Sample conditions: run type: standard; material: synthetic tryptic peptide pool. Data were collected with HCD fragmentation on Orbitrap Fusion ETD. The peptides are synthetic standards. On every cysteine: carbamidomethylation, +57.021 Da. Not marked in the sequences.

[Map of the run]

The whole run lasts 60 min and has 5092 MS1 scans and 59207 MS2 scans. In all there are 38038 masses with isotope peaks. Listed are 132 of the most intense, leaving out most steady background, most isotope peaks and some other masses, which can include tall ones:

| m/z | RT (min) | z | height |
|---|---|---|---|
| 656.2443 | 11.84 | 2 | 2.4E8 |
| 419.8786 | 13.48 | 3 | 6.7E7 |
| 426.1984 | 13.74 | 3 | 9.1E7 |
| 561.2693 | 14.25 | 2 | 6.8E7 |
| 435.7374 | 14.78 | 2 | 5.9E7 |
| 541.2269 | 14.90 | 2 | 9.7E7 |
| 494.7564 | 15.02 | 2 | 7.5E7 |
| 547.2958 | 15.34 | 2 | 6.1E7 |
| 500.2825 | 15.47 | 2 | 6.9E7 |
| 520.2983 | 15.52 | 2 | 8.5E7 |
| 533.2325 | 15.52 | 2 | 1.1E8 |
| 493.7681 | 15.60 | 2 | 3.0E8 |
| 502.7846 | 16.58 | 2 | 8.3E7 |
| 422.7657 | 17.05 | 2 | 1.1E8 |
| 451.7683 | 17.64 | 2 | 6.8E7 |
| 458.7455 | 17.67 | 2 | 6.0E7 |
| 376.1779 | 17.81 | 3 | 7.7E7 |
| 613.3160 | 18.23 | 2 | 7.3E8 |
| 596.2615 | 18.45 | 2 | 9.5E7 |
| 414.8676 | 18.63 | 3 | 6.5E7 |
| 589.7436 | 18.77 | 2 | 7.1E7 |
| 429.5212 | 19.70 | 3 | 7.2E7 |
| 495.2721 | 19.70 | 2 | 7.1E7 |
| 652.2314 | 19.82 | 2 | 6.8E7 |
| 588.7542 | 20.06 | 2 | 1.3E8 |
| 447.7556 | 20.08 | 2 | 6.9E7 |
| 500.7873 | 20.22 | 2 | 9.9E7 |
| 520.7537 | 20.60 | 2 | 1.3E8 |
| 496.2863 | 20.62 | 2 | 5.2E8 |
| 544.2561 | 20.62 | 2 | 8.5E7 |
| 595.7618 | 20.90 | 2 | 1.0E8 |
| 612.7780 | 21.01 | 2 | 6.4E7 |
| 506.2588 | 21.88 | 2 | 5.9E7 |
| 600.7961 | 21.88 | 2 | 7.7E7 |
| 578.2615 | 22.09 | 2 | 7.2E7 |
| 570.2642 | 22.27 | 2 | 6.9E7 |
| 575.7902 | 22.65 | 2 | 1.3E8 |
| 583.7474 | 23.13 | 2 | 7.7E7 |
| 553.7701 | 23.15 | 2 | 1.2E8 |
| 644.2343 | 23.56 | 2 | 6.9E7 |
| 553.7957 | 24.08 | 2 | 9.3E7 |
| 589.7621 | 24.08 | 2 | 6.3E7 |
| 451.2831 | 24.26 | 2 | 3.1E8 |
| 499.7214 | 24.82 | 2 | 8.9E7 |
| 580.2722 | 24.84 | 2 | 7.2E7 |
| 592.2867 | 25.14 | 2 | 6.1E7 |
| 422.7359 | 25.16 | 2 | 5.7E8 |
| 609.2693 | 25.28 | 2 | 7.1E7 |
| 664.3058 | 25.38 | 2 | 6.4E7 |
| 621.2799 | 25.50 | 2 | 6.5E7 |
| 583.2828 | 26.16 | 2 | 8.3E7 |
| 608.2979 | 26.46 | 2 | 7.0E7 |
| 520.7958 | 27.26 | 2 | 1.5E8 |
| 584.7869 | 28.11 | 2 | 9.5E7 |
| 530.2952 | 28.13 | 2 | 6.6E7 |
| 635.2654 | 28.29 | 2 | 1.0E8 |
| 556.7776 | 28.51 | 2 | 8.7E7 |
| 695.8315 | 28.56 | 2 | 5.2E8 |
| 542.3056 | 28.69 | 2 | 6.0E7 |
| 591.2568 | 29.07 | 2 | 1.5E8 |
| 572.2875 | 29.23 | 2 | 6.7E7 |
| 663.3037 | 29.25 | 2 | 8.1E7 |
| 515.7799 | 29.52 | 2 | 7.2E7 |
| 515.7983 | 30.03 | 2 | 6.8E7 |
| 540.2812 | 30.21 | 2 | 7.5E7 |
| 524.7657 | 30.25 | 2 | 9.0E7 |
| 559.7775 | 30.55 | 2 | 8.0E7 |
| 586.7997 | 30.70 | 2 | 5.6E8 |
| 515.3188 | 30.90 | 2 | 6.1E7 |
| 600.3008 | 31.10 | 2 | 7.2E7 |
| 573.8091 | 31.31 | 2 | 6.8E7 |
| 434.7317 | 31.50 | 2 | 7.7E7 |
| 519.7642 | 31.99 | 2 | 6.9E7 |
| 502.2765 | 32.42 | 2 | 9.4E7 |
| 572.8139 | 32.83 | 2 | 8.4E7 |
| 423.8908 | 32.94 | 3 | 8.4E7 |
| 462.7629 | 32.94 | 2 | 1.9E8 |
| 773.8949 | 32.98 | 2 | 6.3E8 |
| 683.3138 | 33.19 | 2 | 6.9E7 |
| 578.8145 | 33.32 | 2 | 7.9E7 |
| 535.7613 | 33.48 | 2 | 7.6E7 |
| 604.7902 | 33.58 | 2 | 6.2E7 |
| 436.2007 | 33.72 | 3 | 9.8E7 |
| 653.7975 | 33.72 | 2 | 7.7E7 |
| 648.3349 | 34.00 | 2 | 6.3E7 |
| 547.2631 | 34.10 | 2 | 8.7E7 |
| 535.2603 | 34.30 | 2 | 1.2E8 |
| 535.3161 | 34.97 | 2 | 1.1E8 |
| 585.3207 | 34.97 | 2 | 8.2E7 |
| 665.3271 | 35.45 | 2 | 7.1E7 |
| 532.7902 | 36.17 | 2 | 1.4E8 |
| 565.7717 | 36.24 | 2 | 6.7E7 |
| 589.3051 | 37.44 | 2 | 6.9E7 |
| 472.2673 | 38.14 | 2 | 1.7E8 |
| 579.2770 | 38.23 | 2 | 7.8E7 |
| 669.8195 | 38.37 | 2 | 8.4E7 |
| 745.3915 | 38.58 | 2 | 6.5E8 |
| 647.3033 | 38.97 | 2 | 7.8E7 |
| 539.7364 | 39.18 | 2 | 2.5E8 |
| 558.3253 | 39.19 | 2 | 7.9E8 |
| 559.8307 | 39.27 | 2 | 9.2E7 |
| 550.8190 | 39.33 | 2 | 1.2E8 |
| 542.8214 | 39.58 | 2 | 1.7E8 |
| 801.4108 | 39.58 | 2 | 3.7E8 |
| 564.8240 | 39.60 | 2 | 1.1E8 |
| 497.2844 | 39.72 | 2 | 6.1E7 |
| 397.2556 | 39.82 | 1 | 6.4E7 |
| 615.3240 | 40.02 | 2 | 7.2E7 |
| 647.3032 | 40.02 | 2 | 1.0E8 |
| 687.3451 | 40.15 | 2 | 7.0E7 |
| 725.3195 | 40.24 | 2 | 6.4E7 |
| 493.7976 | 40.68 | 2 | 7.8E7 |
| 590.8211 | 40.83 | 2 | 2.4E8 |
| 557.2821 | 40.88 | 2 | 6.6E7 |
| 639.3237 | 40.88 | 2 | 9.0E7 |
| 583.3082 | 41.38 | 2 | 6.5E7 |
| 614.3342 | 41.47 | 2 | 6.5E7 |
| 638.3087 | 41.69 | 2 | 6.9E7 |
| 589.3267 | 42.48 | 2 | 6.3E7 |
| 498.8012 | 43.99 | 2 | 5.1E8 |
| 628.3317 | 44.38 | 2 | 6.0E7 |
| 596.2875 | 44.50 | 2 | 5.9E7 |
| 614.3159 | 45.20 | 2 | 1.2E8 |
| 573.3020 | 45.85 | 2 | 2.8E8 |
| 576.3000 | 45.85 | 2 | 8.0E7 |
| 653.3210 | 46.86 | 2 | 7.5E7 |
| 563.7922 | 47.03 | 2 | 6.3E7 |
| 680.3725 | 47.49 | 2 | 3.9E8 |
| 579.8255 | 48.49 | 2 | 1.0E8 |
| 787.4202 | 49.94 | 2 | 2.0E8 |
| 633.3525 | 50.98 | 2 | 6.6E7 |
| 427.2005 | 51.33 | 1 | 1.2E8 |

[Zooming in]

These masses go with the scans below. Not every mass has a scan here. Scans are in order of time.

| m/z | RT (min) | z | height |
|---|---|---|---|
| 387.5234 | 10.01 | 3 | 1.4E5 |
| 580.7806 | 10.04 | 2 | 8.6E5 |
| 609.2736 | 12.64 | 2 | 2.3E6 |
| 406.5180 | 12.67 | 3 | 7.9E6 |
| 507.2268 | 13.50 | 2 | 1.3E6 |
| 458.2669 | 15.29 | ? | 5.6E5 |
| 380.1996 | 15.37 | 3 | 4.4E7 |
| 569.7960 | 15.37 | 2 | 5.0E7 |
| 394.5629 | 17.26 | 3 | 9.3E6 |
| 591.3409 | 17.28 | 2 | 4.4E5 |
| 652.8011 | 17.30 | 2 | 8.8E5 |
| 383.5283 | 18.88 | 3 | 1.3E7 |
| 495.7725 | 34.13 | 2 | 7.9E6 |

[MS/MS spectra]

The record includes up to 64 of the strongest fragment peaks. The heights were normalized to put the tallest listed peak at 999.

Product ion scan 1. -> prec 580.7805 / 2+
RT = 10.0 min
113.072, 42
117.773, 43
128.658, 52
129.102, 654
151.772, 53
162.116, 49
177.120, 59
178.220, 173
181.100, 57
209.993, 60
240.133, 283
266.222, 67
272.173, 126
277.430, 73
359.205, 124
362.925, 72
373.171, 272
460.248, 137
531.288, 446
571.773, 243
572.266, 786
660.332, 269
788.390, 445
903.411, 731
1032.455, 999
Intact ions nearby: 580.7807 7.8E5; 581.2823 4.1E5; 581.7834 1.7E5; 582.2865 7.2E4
Matched peaks:
272.173: y2
359.205: y3
460.248: y4
531.288: y5
660.332: y6
788.390: y7
903.411: y8
1032.455: y9
373.171: b3
240.133: b2-18
571.773: parent-18(2+)
572.266: parent-17(2+)
ID: KEDQEATSPR [0.99]

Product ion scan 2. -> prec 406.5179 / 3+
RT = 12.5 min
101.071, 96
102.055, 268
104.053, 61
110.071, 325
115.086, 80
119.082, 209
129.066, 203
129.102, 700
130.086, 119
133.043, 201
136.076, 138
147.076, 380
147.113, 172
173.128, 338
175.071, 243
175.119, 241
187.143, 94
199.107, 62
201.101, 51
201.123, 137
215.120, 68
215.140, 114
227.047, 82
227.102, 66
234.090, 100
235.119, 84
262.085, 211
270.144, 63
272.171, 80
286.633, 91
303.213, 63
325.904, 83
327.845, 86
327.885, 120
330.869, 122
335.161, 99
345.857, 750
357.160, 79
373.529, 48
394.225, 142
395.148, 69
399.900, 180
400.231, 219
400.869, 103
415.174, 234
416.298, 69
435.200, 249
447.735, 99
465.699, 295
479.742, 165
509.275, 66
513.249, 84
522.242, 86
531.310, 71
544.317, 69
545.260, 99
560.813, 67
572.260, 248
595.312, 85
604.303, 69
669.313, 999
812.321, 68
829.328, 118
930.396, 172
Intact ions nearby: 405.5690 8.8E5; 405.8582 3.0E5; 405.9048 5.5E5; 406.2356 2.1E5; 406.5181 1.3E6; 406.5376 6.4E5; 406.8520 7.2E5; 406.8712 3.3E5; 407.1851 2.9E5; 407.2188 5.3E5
Matched peaks:
147.113: y1
435.200: y3
572.260: y4
286.633: y4(2+)
669.313: y5
335.161: y5(2+)
415.174: y6(2+)
930.396: y7
465.699: y7(2+)
522.242: y8(2+)
175.071: b2
129.102: y1-18
130.086: y1-17
812.321: y6-17
270.144: b3-18
147.076: a2
395.148: int CPH
101.071: immonium Q
110.071: immonium H
133.043: immonium C(cam)
ID: SSLTCPHCQK [0.99]

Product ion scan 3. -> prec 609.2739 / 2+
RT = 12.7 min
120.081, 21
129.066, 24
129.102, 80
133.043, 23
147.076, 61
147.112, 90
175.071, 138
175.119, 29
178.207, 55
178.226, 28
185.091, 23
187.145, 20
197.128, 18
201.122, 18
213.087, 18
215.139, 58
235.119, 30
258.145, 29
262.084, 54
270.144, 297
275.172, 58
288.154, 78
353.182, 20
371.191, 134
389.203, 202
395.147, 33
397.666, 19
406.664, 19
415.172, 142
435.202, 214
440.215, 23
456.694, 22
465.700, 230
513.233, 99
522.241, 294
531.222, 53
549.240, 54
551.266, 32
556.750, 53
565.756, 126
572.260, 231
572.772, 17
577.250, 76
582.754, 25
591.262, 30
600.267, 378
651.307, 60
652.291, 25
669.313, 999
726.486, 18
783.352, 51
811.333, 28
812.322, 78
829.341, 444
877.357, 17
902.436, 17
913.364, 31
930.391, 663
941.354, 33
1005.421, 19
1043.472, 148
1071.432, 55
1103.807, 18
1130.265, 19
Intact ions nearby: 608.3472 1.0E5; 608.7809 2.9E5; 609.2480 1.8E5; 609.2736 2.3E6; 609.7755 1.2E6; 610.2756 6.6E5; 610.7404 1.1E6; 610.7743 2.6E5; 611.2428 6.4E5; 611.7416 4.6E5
The same neutral mass as scan 2, at another charge and at about the same time. Shared peaks include scan 2's y1, y3, y4, y5, y6(2+), y7, y7(2+) and y8(2+).
Matched peaks:
147.112: y1
275.172: y2
435.202: y3
572.260: y4
669.313: y5
829.341: y6
415.172: y6(2+)
930.391: y7
465.700: y7(2+)
1043.472: y8
522.241: y8(2+)
565.756: y9(2+)
175.071: b2
288.154: b3
389.203: b4
783.352: b7
1071.432: b9
129.102: y1-18
258.145: y2-17
652.291: y5-17
812.322: y6-17
406.664: y6-17(2+)
913.364: y7-17
456.694: y7-18(2+)
513.233: y8-18(2+)
556.750: y9-18(2+)
270.144: b3-18
371.191: b4-18
531.222: b5-18
147.076: a2
600.267: parent-18(2+)
187.145: int LT-28
197.128: int LT-18
201.122: int SL
215.139: int LT
235.119: int PH
262.084: int TC
395.147: int CPH
133.043: immonium C(cam)
ID: SSLTCPHCQK [0.99]

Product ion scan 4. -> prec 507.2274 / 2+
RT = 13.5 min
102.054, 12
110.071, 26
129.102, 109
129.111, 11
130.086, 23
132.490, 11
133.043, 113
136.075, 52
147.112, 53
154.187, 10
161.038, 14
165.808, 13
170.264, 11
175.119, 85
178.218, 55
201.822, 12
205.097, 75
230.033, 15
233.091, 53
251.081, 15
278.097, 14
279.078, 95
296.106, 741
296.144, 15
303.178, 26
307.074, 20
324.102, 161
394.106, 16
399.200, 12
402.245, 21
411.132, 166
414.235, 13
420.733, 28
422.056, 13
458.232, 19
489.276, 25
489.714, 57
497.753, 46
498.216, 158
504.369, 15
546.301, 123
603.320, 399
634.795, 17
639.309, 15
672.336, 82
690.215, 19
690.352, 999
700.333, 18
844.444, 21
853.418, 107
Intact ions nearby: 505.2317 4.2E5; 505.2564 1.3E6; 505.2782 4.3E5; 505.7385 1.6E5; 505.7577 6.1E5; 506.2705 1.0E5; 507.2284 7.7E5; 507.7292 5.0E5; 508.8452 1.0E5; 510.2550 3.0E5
Matched peaks:
175.119: y1
303.178: y2
402.245: y3
489.276: y4
546.301: y5
603.320: y6
690.352: y7
853.418: y8
324.102: b2
411.132: b3
672.336: y7-18
133.043: a1
296.106: a2
498.216: parent-18(2+)
129.111: immonium R
136.075: immonium Y
ID: CYSGGSVQR [0.99]

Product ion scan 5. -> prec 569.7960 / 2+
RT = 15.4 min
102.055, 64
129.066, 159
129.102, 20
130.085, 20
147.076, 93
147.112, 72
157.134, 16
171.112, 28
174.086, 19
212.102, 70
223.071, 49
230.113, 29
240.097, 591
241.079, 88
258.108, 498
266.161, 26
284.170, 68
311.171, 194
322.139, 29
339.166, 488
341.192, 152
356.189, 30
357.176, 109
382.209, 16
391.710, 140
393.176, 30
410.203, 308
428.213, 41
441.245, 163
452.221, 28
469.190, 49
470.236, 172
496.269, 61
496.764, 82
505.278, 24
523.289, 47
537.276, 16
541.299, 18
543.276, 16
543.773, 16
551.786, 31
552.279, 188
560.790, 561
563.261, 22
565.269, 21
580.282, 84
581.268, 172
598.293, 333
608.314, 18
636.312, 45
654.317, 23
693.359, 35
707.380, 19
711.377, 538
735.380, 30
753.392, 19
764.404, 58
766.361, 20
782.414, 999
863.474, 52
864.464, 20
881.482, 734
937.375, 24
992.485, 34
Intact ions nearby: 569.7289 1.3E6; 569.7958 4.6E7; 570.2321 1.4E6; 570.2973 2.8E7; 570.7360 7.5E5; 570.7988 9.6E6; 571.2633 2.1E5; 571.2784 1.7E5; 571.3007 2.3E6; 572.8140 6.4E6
Matched peaks:
147.112: y1
284.170: y2
341.192: y3
470.236: y4
598.293: y5
711.377: y6
356.189: y6(2+)
782.414: y7
391.710: y7(2+)
881.482: y8
441.245: y8(2+)
505.278: y9(2+)
258.108: b2
357.176: b3
428.213: b4
541.299: b5
992.485: b9
129.102: y1-18
130.085: y1-17
266.161: y2-18
452.221: y4-18
580.282: y5-18
581.268: y5-17
764.404: y7-18
863.474: y8-18
864.464: y8-17
496.269: y9-18(2+)
496.764: y9-17(2+)
240.097: b2-18
241.079: b2-17
339.166: b3-18
410.203: b4-18
523.289: b5-18
102.055: a1
230.113: a2
560.790: parent-18(2+)
171.112: int VA
ID: EQVALQEGHK [0.99]

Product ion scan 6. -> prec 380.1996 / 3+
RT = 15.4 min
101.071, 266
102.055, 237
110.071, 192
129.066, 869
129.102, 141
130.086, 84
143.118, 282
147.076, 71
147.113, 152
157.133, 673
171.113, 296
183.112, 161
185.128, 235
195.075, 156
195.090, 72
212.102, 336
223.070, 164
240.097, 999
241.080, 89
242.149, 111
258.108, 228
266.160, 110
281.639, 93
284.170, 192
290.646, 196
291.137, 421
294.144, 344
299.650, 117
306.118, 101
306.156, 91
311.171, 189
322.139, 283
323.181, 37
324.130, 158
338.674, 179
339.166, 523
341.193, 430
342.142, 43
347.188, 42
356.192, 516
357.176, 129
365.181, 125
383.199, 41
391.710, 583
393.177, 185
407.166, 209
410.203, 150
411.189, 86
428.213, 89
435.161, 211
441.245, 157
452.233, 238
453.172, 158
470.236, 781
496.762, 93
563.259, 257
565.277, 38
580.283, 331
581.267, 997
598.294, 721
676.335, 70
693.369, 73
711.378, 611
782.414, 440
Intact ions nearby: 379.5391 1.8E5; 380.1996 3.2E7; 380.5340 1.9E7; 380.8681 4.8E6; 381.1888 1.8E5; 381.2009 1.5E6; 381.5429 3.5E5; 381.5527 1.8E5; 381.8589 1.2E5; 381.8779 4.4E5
The same neutral mass as scan 5, in a different charge state and at about the same time. The peaks in common include that scan's y3, y4, y5, y6, y6(2+), y7, y7(2+) and y8(2+).
Matched peaks:
147.113: y1
284.170: y2
341.193: y3
470.236: y4
598.294: y5
299.650: y5(2+)
711.378: y6
356.192: y6(2+)
782.414: y7
391.710: y7(2+)
441.245: y8(2+)
258.108: b2
357.176: b3
428.213: b4
129.102: y1-18
130.086: y1-17
266.160: y2-18
323.181: y3-18
580.283: y5-18
581.267: y5-17
290.646: y5-18(2+)
291.137: y5-17(2+)
693.369: y6-18
347.188: y6-18(2+)
383.199: y7-17(2+)
240.097: b2-18
241.080: b2-17
339.166: b3-18
410.203: b4-18
411.189: b4-17
102.055: a1
143.118: int VA-28
157.133: int AL-28
171.113: int VA
185.128: int AL
195.090: int GH
242.149: int LQ
306.118: int EGH-18
324.130: int EGH
101.071: immonium Q
110.071: immonium H
ID: EQVALQEGHK [0.99]

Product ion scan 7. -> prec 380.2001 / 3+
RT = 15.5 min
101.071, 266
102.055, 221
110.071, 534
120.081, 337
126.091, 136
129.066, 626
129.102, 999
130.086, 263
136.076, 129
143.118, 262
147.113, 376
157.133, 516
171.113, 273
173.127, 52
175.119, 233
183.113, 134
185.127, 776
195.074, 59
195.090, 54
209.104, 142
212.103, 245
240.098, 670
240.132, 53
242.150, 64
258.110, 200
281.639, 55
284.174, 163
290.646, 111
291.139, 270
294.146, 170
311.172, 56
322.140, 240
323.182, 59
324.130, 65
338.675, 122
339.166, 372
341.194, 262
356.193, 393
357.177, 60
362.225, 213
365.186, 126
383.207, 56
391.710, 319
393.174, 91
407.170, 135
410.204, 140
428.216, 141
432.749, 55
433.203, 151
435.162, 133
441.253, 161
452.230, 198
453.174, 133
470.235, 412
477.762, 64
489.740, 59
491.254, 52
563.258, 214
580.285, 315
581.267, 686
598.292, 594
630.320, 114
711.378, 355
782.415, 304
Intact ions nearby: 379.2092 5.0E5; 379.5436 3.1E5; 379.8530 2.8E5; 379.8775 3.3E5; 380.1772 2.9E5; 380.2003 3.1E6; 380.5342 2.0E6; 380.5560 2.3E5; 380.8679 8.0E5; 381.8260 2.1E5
The same neutral mass as scan 5, at another charge and at about the same time. The peaks in common include scan 5's y3, y4, y5, y6, y6(2+), y7, y7(2+) and y8(2+).
Matched peaks:
147.113: y1
284.174: y2
341.194: y3
470.235: y4
598.292: y5
711.378: y6
356.193: y6(2+)
782.415: y7
391.710: y7(2+)
441.253: y8(2+)
258.110: b2
357.177: b3
428.216: b4
129.102: y1-18
130.086: y1-17
323.182: y3-18
452.230: y4-18
580.285: y5-18
581.267: y5-17
290.646: y5-18(2+)
291.139: y5-17(2+)
240.098: b2-18
339.166: b3-18
410.204: b4-18
102.055: a1
143.118: int VA-28
157.133: int AL-28
171.113: int VA
185.127: int AL
195.090: int GH
242.150: int LQ
324.130: int EGH
101.071: immonium Q
110.071: immonium H
ID: EQVALQEGHK [0.99]

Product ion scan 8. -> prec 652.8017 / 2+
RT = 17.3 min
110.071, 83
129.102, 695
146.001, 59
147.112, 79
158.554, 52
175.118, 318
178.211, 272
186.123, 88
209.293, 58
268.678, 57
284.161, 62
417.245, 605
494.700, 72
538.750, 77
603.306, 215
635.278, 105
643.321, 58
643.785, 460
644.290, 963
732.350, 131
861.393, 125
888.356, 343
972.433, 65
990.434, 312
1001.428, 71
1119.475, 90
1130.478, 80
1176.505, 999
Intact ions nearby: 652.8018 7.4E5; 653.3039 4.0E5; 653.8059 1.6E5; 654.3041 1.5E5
Matched peaks:
175.118: y1
417.245: y3
603.306: y5
732.350: y6
861.393: y7
990.434: y8
1119.475: y9
1176.505: y10
186.123: b2
888.356: b8
1130.478: b10
644.290: parent-17(2+)
ID: KGEEEEADLER [0.99]

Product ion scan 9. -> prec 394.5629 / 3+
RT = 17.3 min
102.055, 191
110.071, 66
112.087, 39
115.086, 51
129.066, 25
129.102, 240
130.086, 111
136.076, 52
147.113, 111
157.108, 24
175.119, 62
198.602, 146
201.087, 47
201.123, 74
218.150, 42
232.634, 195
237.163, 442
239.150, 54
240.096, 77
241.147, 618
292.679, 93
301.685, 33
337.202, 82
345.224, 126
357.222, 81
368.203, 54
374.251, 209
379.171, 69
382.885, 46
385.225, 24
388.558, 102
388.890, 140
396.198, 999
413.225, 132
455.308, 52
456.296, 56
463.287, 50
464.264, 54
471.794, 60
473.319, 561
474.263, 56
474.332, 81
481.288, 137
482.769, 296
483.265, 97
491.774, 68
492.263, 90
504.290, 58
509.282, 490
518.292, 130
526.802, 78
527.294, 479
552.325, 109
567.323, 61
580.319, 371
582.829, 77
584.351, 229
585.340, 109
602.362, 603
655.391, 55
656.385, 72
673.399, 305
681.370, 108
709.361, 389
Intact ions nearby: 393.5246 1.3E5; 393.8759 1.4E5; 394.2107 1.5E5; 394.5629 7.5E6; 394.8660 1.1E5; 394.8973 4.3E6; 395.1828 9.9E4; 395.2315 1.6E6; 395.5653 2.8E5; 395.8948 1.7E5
Matched peaks:
147.113: y1
218.150: y2
374.251: y3
473.319: y4
237.163: y4(2+)
602.362: y5
301.685: y5(2+)
673.399: y6
337.202: y6(2+)
471.794: y8(2+)
240.096: b2
396.198: b3
198.602: b3(2+)
509.282: b4
580.319: b5
709.361: b6
482.769: b8(2+)
518.292: b9(2+)
129.102: y1-18
130.086: y1-17
201.123: y2-17
357.222: y3-17
455.308: y4-18
456.296: y4-17
584.351: y5-18
585.340: y5-17
292.679: y5-18(2+)
655.391: y6-18
463.287: y8-17(2+)
379.171: b3-17
368.203: a3
481.288: a4
552.325: a5
681.370: a6
388.558: parent-18(3+)
388.890: parent-17(3+)
201.087: int AE
102.055: immonium E
112.087: immonium R-17
483.265: b8(2+) M+1
ID: [-17.0265]-QQRIAEVRAK [0.99]

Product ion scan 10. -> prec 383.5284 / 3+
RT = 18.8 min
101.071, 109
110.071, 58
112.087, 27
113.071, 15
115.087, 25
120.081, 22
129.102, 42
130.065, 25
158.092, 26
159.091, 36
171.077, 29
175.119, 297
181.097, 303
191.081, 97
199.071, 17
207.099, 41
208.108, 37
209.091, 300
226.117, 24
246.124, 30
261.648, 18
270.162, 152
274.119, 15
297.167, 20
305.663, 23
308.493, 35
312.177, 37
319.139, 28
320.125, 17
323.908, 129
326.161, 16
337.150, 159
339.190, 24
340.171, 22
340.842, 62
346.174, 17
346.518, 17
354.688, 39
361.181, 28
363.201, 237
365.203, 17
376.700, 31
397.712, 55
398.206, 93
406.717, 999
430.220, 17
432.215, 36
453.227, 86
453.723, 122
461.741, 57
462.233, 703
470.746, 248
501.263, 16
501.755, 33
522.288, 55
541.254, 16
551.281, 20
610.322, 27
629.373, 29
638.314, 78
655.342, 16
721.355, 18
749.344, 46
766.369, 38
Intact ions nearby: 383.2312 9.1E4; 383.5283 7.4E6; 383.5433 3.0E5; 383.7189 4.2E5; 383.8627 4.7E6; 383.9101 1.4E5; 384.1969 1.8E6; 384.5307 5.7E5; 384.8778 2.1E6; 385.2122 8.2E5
Matched peaks:
175.119: y1
312.177: y2
270.162: y4(2+)
363.201: y5(2+)
406.717: y6(2+)
470.746: y7(2+)
346.518: y8(3+)
209.091: b2
337.150: b3
766.369: b6
158.092: y1-17
365.203: y3-18
522.288: y4-17
261.648: y4-17(2+)
354.688: y5-17(2+)
397.712: y6-18(2+)
398.206: y6-17(2+)
461.741: y7-18(2+)
462.233: y7-17(2+)
191.081: b2-18
319.139: b3-18
320.125: b3-17
181.097: a2
226.117: int PQ
246.124: int SW-28
274.119: int SW
430.220: int SWR
501.263: int SWRA
551.281: int WRAH
101.071: immonium Q
110.071: immonium H
112.087: immonium R-17
159.091: immonium W
ID: [-17.0265]-QPQSWRAHR [0.99]

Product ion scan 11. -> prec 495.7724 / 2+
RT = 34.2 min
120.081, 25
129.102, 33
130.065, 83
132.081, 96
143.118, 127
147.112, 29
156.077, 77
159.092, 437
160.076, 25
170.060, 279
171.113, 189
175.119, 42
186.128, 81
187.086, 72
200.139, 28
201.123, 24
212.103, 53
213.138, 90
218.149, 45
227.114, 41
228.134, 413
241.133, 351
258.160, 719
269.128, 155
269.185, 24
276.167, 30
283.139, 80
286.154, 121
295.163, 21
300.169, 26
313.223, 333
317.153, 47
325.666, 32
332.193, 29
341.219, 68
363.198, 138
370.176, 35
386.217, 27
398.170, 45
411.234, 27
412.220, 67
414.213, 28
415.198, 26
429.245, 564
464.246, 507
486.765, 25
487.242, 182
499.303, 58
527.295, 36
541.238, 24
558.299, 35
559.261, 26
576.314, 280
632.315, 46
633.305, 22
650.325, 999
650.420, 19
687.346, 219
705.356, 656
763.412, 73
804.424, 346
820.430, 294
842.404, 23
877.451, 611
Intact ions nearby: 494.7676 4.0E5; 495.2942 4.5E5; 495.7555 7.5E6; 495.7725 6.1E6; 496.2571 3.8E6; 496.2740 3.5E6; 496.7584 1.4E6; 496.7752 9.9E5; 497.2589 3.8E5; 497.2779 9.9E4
Matched peaks:
175.119: y1
276.167: y2
363.198: y3
464.246: y4
650.325: y5
325.666: y5(2+)
763.412: y6
820.430: y7
877.451: y8
171.113: b2
228.134: b3
341.219: b4
527.295: b5
258.160: y2-18
632.315: y5-18
317.153: y5-17(2+)
143.118: a2
200.139: a3
313.223: a4
499.303: a5
486.765: parent-18(2+)
300.169: int LW
414.213: int GGLW
159.092: immonium W
ID: LGGLWTSTR [0.99]

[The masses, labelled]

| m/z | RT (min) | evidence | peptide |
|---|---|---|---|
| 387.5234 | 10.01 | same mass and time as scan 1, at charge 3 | KEDQEATSPR |
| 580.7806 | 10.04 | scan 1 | KEDQEATSPR |
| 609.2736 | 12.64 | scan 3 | SSLTCPHCQK |
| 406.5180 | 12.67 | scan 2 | SSLTCPHCQK |
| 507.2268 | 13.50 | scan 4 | CYSGGSVQR |
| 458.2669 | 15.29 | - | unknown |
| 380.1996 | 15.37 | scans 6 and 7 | EQVALQEGHK |
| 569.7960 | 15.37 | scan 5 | EQVALQEGHK |
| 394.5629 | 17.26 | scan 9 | [-17.0265]-QQRIAEVRAK |
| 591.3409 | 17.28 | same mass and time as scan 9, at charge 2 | [-17.0265]-QQRIAEVRAK |
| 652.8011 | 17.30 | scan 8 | KGEEEEADLER |
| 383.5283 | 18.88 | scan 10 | [-17.0265]-QPQSWRAHR |
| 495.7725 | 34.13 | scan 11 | LGGLWTSTR |